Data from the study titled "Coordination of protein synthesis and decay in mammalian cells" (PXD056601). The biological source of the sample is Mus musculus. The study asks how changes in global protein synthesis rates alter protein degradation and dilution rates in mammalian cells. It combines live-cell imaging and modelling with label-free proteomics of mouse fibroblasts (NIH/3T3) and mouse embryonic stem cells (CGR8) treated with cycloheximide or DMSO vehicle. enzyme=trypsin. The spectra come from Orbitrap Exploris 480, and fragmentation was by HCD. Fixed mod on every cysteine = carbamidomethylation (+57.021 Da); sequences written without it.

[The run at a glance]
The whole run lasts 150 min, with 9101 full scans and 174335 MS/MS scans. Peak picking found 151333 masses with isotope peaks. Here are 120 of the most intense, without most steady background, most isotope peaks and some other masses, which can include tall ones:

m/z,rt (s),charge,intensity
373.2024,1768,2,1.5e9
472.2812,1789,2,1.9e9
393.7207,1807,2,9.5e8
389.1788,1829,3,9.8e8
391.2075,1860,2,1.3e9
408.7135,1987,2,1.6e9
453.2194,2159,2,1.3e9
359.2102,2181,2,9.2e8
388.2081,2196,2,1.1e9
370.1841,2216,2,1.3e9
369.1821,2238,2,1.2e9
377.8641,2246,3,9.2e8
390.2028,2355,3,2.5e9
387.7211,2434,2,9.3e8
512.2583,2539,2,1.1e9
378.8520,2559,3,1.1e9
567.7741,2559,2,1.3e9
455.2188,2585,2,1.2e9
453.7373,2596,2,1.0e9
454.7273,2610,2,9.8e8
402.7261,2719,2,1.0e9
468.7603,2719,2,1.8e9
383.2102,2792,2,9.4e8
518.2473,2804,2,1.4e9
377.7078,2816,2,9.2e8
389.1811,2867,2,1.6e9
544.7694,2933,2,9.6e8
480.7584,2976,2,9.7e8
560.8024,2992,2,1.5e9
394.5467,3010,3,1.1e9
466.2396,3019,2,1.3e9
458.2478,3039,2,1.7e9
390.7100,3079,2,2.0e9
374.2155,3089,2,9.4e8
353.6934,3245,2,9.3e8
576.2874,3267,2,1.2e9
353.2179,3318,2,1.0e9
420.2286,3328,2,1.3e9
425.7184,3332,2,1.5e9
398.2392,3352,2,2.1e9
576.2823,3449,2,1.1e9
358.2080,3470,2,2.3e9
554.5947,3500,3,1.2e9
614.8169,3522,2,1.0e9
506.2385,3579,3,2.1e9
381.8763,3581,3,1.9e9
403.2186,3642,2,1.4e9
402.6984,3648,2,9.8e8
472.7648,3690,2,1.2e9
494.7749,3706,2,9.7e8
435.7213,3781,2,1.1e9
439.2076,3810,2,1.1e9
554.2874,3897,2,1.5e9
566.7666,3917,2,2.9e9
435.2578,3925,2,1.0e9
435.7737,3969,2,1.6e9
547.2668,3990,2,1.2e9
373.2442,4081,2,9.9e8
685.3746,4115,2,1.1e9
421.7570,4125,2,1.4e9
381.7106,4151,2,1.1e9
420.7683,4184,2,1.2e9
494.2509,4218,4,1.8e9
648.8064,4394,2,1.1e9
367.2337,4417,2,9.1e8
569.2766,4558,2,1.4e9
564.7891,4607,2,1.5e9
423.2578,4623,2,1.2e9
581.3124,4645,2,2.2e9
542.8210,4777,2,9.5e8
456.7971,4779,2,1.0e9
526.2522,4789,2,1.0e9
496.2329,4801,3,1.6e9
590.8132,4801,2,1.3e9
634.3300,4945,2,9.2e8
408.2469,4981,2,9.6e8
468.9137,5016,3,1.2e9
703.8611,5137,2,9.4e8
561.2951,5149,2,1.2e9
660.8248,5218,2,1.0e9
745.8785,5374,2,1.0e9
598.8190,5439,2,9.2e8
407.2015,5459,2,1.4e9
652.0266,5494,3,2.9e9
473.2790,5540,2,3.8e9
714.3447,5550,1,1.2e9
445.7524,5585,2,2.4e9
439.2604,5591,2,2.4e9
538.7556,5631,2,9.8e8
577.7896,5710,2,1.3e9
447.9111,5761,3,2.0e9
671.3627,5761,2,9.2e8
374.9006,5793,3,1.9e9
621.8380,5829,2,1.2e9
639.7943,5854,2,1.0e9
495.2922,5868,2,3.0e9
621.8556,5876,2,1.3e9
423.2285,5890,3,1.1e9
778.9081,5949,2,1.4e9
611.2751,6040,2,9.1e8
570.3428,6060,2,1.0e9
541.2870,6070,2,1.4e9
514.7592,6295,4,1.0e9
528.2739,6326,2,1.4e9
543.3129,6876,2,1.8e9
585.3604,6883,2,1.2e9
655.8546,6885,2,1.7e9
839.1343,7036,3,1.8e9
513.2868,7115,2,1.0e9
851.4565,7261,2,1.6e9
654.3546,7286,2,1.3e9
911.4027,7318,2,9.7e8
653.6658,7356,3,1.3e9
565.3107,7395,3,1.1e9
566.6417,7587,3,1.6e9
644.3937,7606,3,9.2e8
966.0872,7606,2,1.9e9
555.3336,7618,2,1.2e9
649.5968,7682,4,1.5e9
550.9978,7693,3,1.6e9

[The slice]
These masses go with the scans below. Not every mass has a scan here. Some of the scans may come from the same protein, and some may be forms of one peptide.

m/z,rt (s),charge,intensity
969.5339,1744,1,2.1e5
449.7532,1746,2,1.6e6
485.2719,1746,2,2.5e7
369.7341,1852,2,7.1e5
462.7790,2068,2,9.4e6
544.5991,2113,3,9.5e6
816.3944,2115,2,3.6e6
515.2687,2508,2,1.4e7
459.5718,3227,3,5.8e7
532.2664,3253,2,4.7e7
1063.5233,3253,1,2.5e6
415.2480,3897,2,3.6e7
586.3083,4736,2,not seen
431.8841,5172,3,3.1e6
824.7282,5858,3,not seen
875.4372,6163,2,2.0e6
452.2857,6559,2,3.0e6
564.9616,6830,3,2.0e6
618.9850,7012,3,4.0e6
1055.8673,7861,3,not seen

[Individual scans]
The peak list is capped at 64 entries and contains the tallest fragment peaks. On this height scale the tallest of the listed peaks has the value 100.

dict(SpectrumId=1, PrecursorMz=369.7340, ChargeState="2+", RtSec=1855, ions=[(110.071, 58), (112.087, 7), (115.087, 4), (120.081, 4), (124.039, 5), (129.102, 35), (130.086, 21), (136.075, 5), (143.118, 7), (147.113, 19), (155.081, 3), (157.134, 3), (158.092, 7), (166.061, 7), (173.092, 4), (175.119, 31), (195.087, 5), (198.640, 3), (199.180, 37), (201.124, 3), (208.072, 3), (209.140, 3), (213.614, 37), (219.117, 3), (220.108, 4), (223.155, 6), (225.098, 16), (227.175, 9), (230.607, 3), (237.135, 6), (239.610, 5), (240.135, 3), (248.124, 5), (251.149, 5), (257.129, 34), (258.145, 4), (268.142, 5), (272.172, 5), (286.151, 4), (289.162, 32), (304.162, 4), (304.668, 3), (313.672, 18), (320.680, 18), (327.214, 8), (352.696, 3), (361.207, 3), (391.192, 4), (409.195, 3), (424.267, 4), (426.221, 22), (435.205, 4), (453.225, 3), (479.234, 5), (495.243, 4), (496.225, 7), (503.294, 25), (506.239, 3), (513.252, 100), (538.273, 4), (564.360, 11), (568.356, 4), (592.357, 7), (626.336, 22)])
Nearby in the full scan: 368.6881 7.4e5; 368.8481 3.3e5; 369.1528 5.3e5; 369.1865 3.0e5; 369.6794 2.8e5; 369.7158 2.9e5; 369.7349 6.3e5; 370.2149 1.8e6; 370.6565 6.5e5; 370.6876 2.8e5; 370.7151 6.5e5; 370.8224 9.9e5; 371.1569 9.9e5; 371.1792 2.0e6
Proposed sequence: AVRPPAK [90%]
Assignments:
m/z 129.102: y1-18
m/z 130.086: y1-17
m/z 147.113: y1
m/z 564.360: a6
m/z 327.214: b3
m/z 143.118: a2
m/z 112.087: Imm-R-17
m/z 592.357: b6
m/z 568.356: y5
m/z 424.267: b4
m/z 201.124: y2-17

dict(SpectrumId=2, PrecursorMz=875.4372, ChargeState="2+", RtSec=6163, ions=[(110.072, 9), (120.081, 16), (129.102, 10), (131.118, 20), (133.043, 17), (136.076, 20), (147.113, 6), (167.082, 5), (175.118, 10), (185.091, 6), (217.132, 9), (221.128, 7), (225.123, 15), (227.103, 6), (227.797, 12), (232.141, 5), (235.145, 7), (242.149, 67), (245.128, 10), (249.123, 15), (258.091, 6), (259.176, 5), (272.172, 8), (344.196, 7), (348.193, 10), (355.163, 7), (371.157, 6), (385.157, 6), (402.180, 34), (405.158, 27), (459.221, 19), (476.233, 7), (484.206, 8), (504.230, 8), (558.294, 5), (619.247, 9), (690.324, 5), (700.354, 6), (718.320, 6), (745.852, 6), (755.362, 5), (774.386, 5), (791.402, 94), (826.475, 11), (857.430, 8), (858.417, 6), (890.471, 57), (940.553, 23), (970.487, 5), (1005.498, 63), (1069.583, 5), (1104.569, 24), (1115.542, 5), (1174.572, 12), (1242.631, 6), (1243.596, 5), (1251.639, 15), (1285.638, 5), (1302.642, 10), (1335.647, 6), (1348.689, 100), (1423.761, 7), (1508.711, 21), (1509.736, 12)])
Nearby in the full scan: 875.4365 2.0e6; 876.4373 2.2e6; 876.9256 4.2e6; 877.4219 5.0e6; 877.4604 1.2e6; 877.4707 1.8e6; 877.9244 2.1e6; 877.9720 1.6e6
Proposed sequence: LQCPFVDVPTGTYPR [99%]
Assignments:
m/z 1348.689: y12
m/z 791.402: y7
m/z 242.149: b2
m/z 1005.498: y9
m/z 890.471: y8
m/z 402.180: b3
m/z 405.158: int. CPF
m/z 1104.569: y10
m/z 1508.711: y13
m/z 136.076: Imm-Y
m/z 459.221: int. PFVD
m/z 133.043: Imm-C(cam)
m/z 120.081: Imm-F
m/z 1251.639: y11
m/z 225.123: b2-17
m/z 245.128: int. PF
m/z 175.118: y1
m/z 217.132: int. PF-28
m/z 504.230: int. CPFV
m/z 272.172: y2
m/z 344.196: int. PFV
m/z 258.091: int. CP
m/z 385.157: b3-17
m/z 745.852: y13-18^2
m/z 558.294: int. PFVDV

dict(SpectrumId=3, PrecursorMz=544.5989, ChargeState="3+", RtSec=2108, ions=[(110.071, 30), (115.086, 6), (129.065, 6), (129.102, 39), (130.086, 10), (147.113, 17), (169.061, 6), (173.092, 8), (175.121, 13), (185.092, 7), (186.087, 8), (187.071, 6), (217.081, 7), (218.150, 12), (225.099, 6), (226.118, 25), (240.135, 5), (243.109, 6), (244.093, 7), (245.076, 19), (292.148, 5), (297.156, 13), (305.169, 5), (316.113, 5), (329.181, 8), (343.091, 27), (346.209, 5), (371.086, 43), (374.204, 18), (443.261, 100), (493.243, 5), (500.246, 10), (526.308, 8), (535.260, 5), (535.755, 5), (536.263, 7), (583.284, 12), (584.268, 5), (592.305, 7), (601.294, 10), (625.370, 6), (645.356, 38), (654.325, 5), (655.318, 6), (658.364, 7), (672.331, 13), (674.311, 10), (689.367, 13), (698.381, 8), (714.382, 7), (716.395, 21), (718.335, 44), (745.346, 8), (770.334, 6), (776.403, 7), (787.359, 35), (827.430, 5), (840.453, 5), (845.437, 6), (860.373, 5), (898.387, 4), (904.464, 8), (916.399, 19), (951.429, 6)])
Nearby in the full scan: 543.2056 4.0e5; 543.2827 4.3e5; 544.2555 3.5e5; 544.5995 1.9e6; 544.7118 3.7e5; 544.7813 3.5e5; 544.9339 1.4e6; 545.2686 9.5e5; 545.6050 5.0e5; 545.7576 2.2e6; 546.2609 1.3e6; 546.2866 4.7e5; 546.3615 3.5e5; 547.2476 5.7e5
Proposed sequence: KQNETADEATTPQAK [99%]
Assignments:
m/z 443.261: y4
m/z 129.102: y1-18
m/z 645.356: y6
m/z 787.359: b7
m/z 226.118: int. PQ
m/z 716.395: y7
m/z 245.076: int. DE
m/z 916.399: b8
m/z 147.113: y1
m/z 297.156: int. PQA
m/z 672.331: b6
m/z 218.150: y2
m/z 583.284: b5-18
m/z 601.294: b5
m/z 500.246: b4
m/z 130.086: y1-17
m/z 329.181: y3-17
m/z 173.092: int. TA
m/z 698.381: y7-18
m/z 244.093: int. NE
m/z 217.081: int. DE-28
m/z 187.071: int. AD
m/z 845.437: y8
m/z 243.109: int. QN
m/z 770.334: b7-17
m/z 584.268: b5-17
m/z 827.430: y8-18
m/z 654.325: b6-18
m/z 316.113: int. ADE
m/z 240.135: b2-17
m/z 292.148: b5-18^2
m/z 346.209: y3
m/z 898.387: b8-18

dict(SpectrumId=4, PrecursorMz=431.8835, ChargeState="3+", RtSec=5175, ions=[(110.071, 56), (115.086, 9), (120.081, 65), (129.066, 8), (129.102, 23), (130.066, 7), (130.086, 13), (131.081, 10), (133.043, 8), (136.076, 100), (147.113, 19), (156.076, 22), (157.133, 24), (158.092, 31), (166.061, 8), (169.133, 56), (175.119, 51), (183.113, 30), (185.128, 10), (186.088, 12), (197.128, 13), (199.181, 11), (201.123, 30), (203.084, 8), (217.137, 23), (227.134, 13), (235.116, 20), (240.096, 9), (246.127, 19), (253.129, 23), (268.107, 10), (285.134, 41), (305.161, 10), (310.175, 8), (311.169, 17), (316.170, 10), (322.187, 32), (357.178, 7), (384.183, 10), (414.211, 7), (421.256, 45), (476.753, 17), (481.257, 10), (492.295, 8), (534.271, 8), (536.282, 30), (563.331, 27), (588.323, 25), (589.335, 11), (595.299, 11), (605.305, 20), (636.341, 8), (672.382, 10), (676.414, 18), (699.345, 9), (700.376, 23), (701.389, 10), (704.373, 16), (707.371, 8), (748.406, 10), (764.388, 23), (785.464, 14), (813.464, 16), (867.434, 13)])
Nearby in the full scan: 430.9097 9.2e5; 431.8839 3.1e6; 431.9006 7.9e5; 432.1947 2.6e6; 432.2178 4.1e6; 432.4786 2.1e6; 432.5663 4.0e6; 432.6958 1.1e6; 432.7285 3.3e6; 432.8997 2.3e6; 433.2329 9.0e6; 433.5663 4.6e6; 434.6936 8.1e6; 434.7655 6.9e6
Proposed sequence: FHPVNYDVFR [99%]
Assignments:
m/z 136.076: Imm-Y
m/z 120.081: Imm-F
m/z 110.071: Imm-H
m/z 175.119: y1
m/z 421.256: y3
m/z 285.134: b2
m/z 322.187: y2
m/z 158.092: y1-17
m/z 536.282: y4
m/z 311.169: int. PVN
m/z 595.299: b5
m/z 481.257: b4
m/z 305.161: y2-17
m/z 699.345: y5
Apparently also in the isolation window: LMALYVASHYK [z=3] - y1 147.113, y2 310.175, b3 316.170, y4 534.271, y5 605.305, y6 704.373, y7 867.434

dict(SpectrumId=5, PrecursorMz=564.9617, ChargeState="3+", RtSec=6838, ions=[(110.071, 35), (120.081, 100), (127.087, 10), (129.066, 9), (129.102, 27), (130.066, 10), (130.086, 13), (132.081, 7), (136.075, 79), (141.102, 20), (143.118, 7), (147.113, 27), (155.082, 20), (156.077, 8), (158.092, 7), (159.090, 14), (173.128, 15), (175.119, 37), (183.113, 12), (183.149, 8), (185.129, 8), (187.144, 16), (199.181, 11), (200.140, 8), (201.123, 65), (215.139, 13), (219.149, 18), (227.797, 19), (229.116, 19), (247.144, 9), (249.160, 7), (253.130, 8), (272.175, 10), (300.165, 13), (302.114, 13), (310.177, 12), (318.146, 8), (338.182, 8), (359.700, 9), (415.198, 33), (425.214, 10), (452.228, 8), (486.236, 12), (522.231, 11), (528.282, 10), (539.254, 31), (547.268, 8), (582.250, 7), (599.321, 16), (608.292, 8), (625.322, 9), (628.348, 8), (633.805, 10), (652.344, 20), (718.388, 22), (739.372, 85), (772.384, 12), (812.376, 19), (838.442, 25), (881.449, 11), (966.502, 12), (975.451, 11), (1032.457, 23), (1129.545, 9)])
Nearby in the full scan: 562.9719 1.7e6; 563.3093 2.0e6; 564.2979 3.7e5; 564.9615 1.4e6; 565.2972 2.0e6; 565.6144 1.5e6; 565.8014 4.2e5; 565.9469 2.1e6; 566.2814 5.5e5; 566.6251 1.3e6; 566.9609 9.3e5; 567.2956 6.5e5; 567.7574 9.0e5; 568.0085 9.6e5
Proposed sequence: IWDLAQQVSLNSYR [99%]
Assignments:
m/z 739.372: y6
m/z 136.075: Imm-Y
m/z 175.119: y1
m/z 415.198: b3
m/z 539.254: y4
m/z 838.442: y7
m/z 652.344: y5
m/z 599.321: b5
m/z 159.090: Imm-W
m/z 486.236: int. WDLA
m/z 966.502: y8
m/z 522.231: y4-17
m/z 272.175: a2
m/z 425.214: y3
m/z 528.282: b4
m/z 338.182: y2
m/z 158.092: y1-17

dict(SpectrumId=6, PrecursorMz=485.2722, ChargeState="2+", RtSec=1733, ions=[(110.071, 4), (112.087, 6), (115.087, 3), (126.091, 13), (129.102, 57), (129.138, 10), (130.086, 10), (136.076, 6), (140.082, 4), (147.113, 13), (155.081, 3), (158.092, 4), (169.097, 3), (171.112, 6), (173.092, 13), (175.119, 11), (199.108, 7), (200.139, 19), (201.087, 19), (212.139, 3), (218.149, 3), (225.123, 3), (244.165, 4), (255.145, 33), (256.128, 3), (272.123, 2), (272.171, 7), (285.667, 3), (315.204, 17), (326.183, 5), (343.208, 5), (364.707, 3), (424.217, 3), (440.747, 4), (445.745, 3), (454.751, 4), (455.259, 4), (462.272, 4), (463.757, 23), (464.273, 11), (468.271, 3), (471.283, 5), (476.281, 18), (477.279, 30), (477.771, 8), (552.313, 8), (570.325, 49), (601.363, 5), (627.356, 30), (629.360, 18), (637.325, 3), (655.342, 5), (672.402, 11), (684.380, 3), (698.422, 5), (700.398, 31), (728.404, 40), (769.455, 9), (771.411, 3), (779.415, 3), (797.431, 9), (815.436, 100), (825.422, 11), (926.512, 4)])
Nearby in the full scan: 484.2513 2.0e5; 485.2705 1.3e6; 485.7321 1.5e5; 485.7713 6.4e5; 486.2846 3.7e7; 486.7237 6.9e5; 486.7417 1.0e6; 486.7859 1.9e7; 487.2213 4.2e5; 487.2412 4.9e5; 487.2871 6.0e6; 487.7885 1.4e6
Proposed sequence: AEAKPGTPAK [99%]
Assignments:
m/z 129.102: y1-18
m/z 570.325: y6
m/z 201.087: b2
m/z 200.139: y2-18
m/z 315.204: y3
m/z 147.113: y1
m/z 173.092: a2
m/z 130.086: y1-17
m/z 769.455: y8
m/z 552.313: y6-18
m/z 655.342: b7
m/z 698.422: y7
m/z 440.747: y9-18^2
m/z 455.259: y5-18
m/z 218.149: y2
m/z 256.128: int. PGT
m/z 637.325: b7-18
m/z 285.667: y6^2
m/z 424.217: int. PGTPA
m/z 272.123: b3

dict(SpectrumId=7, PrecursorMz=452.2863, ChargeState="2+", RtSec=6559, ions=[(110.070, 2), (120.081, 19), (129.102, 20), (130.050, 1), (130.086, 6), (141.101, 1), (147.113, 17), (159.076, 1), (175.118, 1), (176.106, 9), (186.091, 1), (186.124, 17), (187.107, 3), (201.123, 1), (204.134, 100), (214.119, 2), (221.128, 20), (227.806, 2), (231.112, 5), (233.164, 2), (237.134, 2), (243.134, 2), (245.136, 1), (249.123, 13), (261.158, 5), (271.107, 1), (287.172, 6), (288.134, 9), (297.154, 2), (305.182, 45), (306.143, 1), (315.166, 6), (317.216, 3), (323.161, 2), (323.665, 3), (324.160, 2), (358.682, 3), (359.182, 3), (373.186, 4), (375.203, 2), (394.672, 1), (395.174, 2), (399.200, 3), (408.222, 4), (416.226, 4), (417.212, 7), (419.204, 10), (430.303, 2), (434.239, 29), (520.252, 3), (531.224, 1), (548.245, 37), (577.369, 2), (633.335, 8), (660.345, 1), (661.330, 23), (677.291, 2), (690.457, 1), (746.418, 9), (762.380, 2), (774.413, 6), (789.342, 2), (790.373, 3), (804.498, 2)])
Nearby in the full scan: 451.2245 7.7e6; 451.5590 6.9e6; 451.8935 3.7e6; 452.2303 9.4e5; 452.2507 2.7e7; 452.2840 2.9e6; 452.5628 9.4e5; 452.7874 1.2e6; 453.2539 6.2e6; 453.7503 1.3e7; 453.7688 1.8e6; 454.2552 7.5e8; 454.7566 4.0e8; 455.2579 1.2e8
Proposed sequence: VNLFILGK [99%]
Assignments:
m/z 204.134: y2
m/z 129.102: y1-18
m/z 120.081: Imm-F
m/z 186.124: a2
m/z 147.113: y1
m/z 130.086: y1-17
m/z 187.107: y2-17
m/z 317.216: y3
m/z 214.119: b2
m/z 430.303: y4
m/z 375.203: int. NLF
m/z 804.498: y7
m/z 577.369: y5
m/z 690.457: y6

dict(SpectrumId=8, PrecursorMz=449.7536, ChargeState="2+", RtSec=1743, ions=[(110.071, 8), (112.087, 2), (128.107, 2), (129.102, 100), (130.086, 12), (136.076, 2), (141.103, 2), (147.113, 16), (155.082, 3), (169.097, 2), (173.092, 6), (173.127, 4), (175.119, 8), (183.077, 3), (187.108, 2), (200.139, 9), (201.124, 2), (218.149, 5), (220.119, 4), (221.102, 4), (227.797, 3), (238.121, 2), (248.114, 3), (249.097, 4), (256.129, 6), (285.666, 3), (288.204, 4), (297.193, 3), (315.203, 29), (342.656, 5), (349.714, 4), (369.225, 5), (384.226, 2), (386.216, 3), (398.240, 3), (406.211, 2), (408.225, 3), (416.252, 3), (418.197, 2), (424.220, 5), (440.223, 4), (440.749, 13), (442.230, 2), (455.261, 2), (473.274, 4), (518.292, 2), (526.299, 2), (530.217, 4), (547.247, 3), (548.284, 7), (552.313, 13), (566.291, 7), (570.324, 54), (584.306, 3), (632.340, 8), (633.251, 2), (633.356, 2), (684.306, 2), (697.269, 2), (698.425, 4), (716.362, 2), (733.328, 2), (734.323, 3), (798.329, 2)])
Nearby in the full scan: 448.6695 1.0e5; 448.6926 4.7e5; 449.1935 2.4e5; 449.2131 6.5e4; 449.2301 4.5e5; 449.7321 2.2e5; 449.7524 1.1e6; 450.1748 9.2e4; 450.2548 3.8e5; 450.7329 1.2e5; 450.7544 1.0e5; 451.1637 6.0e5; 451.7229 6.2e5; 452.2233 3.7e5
Relative to scan 6, this peptide measures about 71.04 Da lighter. The two peak together, so the shorter may have broken off the longer in the ion source. Recurring here: scan 6's y1, y2, y3, y6, y6^2 and y7. Shifted by that mass: that scan's b7 to 584.306 (b6 here).
Proposed sequence: EAKPGTPAK [99%]
Assignments:
m/z 129.102: y1-18
m/z 570.324: y6
m/z 315.203: y3
m/z 147.113: y1
m/z 440.749: prec-18^2
m/z 552.313: y6-18
m/z 130.086: y1-17
m/z 200.139: y2-18
m/z 566.291: b6-18
m/z 173.092: a2
m/z 256.129: int. PGT
m/z 218.149: y2
m/z 424.220: int. PGTPA
m/z 698.425: y7
m/z 473.274: y5
m/z 349.714: y7^2
m/z 183.077: b2-18
m/z 285.666: y6^2
m/z 155.082: int. PG
m/z 584.306: b6
m/z 416.252: y4
m/z 398.240: y4-18
m/z 408.225: b4-18
m/z 297.193: y3-18
m/z 455.261: y5-18
m/z 384.226: int. KPGT
m/z 201.124: y2-17
m/z 169.097: int. PA
m/z 141.103: int. PA-28
m/z 238.121: int. PGT-18

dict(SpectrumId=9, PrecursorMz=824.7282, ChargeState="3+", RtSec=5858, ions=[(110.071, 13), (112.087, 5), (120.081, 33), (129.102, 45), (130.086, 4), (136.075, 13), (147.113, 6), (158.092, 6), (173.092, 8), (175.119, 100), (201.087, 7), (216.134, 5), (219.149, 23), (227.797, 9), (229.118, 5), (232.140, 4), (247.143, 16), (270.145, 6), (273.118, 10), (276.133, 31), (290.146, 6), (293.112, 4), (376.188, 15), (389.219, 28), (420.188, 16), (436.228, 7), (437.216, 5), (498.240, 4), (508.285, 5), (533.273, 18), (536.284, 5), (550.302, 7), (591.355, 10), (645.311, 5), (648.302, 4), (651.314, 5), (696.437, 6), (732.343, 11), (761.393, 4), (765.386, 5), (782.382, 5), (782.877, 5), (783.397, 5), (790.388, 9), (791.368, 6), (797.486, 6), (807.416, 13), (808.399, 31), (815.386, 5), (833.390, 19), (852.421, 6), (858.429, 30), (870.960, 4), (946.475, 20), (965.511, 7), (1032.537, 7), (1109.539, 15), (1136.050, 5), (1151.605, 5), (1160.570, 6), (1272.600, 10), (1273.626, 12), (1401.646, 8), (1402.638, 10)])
Proposed sequence: SKADEYYPEHTSVLSTIDFGGR [90%]
Assignments:
m/z 175.119: y1
m/z 120.081: Imm-F
m/z 808.399: y15^2
m/z 276.133: y5^2
m/z 420.188: b7-18^2
m/z 376.188: int. IDF
m/z 136.075: Imm-Y
m/z 110.071: Imm-H
m/z 436.228: y4
m/z 965.511: y9
m/z 270.145: b3-17
m/z 158.092: y1-17
m/z 852.421: y8
m/z 651.314: int. PEHTSV
m/z 112.087: Imm-R-17
m/z 765.386: y7
m/z 1151.605: y11
m/z 216.134: b2
m/z 232.140: y2

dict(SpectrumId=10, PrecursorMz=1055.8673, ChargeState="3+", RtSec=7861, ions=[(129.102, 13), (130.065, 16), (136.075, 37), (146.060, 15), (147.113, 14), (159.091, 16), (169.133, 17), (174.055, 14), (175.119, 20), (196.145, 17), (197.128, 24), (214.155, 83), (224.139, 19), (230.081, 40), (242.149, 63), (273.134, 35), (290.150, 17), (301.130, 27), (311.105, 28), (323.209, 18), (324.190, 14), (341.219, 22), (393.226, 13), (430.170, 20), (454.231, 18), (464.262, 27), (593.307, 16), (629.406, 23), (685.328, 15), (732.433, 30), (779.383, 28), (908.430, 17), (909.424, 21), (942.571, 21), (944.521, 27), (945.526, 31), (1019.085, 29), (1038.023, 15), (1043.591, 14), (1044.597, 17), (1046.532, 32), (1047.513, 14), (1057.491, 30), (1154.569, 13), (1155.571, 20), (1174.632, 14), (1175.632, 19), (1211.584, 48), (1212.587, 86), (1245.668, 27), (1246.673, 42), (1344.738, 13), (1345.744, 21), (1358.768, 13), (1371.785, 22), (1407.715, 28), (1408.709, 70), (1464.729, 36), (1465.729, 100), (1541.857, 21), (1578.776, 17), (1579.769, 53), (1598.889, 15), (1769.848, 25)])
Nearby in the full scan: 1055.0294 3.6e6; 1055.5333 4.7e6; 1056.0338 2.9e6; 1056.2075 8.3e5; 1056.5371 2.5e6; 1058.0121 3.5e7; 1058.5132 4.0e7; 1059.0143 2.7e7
Proposed sequence: NWESNYFGMPLQDLVTAEKPIPLFVEK [90%]
Assignments:
m/z 136.075: Imm-Y
m/z 273.134: a2
m/z 732.433: y6
m/z 1019.085: y18^2
m/z 301.130: b2
m/z 1371.785: y12
m/z 942.571: y8
m/z 430.170: b3
m/z 159.091: Imm-W
m/z 147.113: y1
m/z 129.102: y1-18
Apparently also in the isolation window: YM(ox)NSGPVVAMVWEGLNVVK [z=2] - b2 311.105, y8 944.521, y9 1043.591, y10 1174.632, y11 1245.668, y12 1344.738

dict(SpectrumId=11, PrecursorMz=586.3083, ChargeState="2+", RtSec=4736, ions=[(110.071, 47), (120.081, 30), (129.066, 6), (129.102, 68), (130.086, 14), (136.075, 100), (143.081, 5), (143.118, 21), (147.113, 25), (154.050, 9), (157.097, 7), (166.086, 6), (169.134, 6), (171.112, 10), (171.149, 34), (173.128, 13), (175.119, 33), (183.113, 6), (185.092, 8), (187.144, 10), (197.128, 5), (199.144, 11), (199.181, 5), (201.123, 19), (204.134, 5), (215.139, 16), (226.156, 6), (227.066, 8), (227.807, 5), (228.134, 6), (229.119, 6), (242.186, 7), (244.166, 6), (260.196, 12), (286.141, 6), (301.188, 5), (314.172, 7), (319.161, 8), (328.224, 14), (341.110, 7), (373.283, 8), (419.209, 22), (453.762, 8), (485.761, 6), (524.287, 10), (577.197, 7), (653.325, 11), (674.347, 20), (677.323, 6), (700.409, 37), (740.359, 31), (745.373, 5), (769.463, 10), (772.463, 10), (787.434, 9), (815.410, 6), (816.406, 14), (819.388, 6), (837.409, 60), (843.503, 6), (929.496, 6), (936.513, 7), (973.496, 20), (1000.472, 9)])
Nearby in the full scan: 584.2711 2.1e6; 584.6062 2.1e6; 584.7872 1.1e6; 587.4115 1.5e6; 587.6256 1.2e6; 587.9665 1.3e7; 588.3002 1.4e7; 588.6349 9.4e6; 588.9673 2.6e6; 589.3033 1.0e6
Proposed sequence: EDNIGNQLLR [60%] / another sequence or form [40%]
Assignments:
m/z 700.409: y6
m/z 175.119: y1
m/z 227.066: b2-18
m/z 341.110: b3-18
Apparently also in the isolation window: VVDALGNAIDGK [z=2] - y1 147.113, b2 199.144, y2 204.134, b3 314.172, y3 319.161, y7 674.347, y8 787.434, y10 973.496

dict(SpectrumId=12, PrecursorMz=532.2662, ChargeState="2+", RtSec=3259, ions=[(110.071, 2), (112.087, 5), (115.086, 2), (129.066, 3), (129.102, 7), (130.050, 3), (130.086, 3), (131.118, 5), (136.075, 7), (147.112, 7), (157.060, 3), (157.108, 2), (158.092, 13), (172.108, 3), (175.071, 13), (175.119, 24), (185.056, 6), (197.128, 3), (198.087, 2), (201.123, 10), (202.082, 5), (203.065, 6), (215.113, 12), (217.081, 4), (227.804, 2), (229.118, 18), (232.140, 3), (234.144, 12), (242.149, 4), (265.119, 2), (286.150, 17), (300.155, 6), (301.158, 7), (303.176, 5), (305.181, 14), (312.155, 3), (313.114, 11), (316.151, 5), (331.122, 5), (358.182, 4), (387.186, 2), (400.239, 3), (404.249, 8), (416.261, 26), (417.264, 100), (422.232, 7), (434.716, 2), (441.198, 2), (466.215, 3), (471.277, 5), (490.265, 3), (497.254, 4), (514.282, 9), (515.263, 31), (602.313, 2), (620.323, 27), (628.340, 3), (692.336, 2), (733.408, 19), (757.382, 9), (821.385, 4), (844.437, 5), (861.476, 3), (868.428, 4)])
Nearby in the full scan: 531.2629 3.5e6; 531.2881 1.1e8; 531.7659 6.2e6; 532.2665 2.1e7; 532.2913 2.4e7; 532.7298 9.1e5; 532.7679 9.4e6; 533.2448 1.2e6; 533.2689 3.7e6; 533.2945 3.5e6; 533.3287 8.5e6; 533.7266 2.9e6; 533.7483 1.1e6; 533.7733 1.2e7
Proposed sequence: DSQLSEVASK [99%]
Assignments:
m/z 620.323: y6
m/z 733.408: y7
m/z 305.181: y3
m/z 175.071: a2
m/z 234.144: y2
m/z 313.114: b3-18
m/z 404.249: y4
m/z 147.112: y1
m/z 129.102: y1-18
m/z 422.232: y8-18^2
m/z 185.056: b2-18
m/z 300.155: int. EVA
m/z 203.065: b2
m/z 844.437: y8-17
m/z 316.151: int. SEV
m/z 331.122: b3
m/z 130.086: y1-17
m/z 387.186: int. SEVA
m/z 602.313: y6-18

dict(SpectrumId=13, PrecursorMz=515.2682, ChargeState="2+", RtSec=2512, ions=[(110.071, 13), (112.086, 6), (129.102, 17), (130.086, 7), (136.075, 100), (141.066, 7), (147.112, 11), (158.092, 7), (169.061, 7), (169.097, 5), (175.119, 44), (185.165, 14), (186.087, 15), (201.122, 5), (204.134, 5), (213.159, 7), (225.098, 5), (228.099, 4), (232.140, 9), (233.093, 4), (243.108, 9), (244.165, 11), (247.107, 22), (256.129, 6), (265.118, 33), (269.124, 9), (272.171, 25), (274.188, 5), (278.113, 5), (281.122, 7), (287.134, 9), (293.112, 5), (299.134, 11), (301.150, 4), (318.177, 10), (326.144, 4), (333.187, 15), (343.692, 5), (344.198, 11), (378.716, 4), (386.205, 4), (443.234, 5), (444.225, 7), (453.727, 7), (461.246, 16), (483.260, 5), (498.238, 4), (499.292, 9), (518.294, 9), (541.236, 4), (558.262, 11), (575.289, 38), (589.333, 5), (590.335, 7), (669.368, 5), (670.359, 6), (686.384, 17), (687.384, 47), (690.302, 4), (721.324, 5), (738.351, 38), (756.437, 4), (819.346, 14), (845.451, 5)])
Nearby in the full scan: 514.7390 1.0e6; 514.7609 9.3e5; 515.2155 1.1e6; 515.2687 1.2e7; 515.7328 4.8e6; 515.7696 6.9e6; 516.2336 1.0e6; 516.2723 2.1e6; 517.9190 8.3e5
Proposed sequence: ANGTPASLNGK [99%]
Assignments:
m/z 129.102: y1-18
m/z 686.384: y7
m/z 186.087: b2
m/z 147.112: y1
m/z 318.177: y3
m/z 243.108: b3
m/z 518.294: y5
m/z 158.092: a2
m/z 130.086: y1-17
m/z 169.061: b2-17
m/z 589.333: y6
m/z 225.098: b3-18
m/z 204.134: y2
m/z 343.692: y7^2
m/z 326.144: b4-18
m/z 301.150: y3-17
Apparently also in the isolation window: EYYNQTGR [z=2] - y1 175.119, y2 232.140, b2 293.112, y3 333.187, y4 461.246, y5 575.289, y6 738.351

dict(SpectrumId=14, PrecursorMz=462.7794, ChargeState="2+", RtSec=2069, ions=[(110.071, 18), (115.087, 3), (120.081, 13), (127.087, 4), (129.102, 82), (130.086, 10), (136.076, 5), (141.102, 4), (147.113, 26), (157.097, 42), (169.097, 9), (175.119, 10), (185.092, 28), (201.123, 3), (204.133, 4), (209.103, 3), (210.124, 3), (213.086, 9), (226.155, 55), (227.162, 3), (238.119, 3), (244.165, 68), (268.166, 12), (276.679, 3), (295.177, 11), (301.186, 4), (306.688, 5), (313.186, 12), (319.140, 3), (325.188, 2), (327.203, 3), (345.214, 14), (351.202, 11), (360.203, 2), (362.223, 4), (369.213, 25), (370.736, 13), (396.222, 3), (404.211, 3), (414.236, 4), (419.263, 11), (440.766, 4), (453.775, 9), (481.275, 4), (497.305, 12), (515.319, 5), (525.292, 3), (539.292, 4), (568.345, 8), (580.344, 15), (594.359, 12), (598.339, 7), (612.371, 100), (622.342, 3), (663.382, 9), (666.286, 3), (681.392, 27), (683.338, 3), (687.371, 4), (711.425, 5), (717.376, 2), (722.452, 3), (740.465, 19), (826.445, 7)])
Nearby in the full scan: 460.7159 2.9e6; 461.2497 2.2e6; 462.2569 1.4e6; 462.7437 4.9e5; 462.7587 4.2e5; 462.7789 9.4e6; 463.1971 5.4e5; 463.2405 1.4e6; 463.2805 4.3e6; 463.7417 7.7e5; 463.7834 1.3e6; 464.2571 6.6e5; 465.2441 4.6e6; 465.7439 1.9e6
Proposed sequence: SPKPAVTPK [99%]
Assignments:
m/z 612.371: y6
m/z 129.102: y1-18
m/z 244.165: y2
m/z 226.155: y2-18
m/z 157.097: a2
m/z 185.092: b2
m/z 681.392: b7
m/z 147.113: y1
m/z 369.213: int. PAVT
m/z 740.465: y7
m/z 580.344: b6
m/z 345.214: y3
m/z 370.736: y7^2
m/z 313.186: b3
m/z 268.166: int. PAV
m/z 594.359: y6-18
m/z 497.305: y5-18
m/z 295.177: b3-18
m/z 419.263: y8^2
m/z 130.086: y1-17
m/z 169.097: int. PA
m/z 663.382: b7-18
m/z 453.775: prec-18^2
m/z 306.688: y6^2
m/z 515.319: y5
m/z 481.275: b5
m/z 141.102: int. PA-28
m/z 362.223: y7-17^2
m/z 327.203: y3-18
m/z 722.452: y7-18
m/z 201.123: int. VT

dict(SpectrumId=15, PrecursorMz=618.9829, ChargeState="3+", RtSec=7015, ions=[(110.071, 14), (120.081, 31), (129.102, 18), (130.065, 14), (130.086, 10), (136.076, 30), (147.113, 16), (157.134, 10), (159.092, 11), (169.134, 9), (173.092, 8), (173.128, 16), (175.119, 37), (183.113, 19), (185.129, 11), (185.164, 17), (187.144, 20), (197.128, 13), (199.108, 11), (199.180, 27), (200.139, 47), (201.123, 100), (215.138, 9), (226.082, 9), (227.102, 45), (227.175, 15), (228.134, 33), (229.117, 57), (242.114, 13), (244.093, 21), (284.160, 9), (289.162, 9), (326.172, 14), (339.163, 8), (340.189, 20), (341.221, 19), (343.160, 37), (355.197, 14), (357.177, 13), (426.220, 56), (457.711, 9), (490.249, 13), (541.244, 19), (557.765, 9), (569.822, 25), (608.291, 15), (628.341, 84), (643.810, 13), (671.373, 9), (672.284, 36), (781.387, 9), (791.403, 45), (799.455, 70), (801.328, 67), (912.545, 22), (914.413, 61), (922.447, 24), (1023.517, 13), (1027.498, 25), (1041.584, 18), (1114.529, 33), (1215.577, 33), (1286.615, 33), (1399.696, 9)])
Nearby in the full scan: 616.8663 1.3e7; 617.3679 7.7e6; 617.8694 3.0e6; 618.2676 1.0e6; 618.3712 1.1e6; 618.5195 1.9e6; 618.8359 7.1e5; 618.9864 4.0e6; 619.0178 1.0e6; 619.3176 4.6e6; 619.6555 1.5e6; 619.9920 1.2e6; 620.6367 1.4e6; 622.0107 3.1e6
Proposed sequence: VENLLATSLLEMDHNR [99%]
Assignments:
m/z 201.123: a2
m/z 801.328: y6
m/z 914.413: y7
m/z 229.117: b2
m/z 426.220: y3
m/z 200.139: int. NL-28
m/z 343.160: b3
m/z 175.119: y1
m/z 672.284: y5
m/z 228.134: int. NL
m/z 1114.529: y9
m/z 1215.577: y10
m/z 1286.615: y11
m/z 199.180: int. LL-28
m/z 1027.498: y8
m/z 244.093: int. EN
m/z 541.244: y4
m/z 608.291: y10^2
m/z 227.175: int. LL
m/z 110.071: Imm-H
m/z 643.810: y11^2
m/z 357.177: int. ENL
m/z 185.129: int. LA
m/z 157.134: int. LA-28
m/z 289.162: y2
m/z 1399.696: y12
m/z 457.711: y7^2
m/z 557.765: y9^2
m/z 226.082: int. EN-18
m/z 173.092: int. AT
m/z 339.163: int. ENL-18

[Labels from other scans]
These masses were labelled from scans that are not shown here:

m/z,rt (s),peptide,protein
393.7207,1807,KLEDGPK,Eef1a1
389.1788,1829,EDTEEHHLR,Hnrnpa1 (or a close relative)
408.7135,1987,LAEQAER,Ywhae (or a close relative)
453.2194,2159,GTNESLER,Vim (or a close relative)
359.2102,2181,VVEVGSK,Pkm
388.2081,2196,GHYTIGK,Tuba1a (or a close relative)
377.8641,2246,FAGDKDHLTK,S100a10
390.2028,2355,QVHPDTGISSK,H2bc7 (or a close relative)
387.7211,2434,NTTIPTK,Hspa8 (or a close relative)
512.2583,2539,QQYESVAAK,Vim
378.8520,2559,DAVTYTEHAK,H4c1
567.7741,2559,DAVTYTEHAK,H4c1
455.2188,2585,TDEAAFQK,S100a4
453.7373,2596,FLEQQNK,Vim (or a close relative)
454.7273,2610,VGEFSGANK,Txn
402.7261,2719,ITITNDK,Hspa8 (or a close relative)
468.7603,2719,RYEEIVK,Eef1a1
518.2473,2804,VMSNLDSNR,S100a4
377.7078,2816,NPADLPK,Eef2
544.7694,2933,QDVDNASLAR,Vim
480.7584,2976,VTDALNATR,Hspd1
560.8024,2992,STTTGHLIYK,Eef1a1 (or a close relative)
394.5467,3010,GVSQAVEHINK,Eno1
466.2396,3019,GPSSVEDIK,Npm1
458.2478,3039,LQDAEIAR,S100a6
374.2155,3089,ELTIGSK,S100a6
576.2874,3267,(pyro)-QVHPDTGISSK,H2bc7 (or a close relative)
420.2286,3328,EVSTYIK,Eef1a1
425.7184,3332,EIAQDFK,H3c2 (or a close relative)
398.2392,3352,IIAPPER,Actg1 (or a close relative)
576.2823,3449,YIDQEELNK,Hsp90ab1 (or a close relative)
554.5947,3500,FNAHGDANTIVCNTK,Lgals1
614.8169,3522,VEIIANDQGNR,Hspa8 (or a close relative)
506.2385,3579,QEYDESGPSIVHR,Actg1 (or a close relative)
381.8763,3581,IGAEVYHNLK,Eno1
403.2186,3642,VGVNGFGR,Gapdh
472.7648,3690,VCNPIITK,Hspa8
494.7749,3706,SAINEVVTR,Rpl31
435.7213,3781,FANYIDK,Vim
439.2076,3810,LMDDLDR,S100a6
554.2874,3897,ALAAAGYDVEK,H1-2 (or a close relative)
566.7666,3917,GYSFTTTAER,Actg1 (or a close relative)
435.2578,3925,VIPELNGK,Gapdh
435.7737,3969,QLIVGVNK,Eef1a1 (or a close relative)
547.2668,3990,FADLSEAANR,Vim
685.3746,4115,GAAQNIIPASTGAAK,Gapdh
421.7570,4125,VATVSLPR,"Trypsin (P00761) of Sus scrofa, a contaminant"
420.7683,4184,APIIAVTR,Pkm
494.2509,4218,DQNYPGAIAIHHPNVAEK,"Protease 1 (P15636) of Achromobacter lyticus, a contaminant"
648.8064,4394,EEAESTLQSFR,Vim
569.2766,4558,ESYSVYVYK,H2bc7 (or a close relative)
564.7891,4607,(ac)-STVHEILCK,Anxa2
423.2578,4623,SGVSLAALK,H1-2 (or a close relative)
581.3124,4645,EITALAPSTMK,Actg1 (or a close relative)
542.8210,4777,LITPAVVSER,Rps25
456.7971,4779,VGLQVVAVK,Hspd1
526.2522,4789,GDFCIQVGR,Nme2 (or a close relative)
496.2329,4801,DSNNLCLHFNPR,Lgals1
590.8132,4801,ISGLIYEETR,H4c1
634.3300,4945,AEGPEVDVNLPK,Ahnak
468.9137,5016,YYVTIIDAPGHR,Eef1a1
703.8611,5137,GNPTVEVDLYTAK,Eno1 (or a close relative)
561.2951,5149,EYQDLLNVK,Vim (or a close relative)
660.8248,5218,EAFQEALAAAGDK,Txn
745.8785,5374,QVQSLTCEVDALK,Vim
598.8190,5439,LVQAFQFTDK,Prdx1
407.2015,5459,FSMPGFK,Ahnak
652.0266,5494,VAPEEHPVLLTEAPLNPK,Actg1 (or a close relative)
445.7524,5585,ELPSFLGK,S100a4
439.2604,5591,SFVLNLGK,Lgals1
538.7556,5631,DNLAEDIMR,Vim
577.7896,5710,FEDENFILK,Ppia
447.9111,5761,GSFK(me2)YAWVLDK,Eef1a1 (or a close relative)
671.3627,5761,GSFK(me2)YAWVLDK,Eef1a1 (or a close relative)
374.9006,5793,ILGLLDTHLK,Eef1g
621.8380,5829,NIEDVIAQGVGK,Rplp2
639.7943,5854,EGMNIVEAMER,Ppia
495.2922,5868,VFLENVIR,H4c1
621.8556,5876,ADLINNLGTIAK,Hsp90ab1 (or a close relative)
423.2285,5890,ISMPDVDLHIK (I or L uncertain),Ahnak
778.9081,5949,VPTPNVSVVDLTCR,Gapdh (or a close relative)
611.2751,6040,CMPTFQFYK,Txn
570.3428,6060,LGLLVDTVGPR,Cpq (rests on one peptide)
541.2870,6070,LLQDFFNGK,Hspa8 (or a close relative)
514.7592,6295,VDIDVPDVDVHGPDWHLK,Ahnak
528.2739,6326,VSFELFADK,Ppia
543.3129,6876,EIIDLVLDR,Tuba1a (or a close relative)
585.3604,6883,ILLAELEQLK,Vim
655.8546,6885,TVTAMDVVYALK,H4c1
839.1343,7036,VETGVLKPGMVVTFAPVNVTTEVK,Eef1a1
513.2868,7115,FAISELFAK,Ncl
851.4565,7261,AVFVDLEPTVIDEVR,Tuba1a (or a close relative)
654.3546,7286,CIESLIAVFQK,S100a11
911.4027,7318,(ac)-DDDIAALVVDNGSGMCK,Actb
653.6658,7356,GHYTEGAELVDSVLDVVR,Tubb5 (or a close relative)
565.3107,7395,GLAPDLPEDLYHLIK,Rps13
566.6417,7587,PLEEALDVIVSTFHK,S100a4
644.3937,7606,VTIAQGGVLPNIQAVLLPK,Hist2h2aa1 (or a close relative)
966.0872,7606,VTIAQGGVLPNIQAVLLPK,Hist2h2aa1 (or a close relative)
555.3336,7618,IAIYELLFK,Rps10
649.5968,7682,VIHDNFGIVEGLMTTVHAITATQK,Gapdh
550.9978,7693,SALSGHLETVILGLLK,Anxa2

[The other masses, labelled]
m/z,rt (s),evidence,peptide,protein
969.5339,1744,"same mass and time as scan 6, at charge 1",AEAKPGTPAK,Nolc1
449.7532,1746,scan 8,EAKPGTPAK,Nolc1
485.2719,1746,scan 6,AEAKPGTPAK,Nolc1
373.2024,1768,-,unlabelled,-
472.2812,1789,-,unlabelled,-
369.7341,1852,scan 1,AVRPPAK,Nolc1
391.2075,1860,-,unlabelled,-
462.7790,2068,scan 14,SPKPAVTPK,Nolc1
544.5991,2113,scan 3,KQNETADEATTPQAK,Nolc1
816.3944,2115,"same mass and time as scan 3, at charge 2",KQNETADEATTPQAK,Nolc1
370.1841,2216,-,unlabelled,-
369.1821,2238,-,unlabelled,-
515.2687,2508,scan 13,ANGTPASLNGK,Nolc1
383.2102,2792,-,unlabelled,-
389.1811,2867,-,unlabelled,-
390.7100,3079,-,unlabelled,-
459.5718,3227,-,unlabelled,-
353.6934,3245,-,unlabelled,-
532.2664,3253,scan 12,DSQLSEVASK,Nolc1
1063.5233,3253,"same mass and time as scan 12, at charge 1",DSQLSEVASK,Nolc1
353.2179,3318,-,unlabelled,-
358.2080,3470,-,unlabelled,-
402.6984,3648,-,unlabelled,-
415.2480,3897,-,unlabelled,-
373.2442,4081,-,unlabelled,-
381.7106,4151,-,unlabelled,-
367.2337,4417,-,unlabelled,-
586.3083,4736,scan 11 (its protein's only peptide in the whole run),EDNIGNQLLR (uncertain),"Nkrf, if the peptide is right (rests on one peptide)"
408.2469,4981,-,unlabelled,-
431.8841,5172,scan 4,FHPVNYDVFR,Arhgap5
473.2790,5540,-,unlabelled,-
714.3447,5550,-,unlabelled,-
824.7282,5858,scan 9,SKADEYYPEHTSVLSTIDFGGR,Arhgap5
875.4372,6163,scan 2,LQCPFVDVPTGTYPR,Arhgap5
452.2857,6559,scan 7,VNLFILGK,Arhgap5
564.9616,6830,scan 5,IWDLAQQVSLNSYR,Wdr77
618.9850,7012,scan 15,VENLLATSLLEMDHNR,Arhgap5
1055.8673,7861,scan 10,NWESNYFGMPLQDLVTAEKPIPLFVEK,Arhgap5

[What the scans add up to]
- Scans 1, 3, 6, 8, 12, 13 and 14: 7 peptides of Nucleolar and coiled-body phosphoprotein 1 (Nolc1, E9Q5C9). These scans cover residues 24-33, 161-167, 206-215, 394-402, 548-558 and 590-604 of its 702 residues.
- Scans 2, 4, 7, 9, 10 and 15: 6 peptides of Rho GTPase-activating protein 5 (Arhgap5, P97393). These scans cover residues 44-65, 568-583, 596-603, 725-739, 1255-1281 and 1378-1387 of its 1503 residues.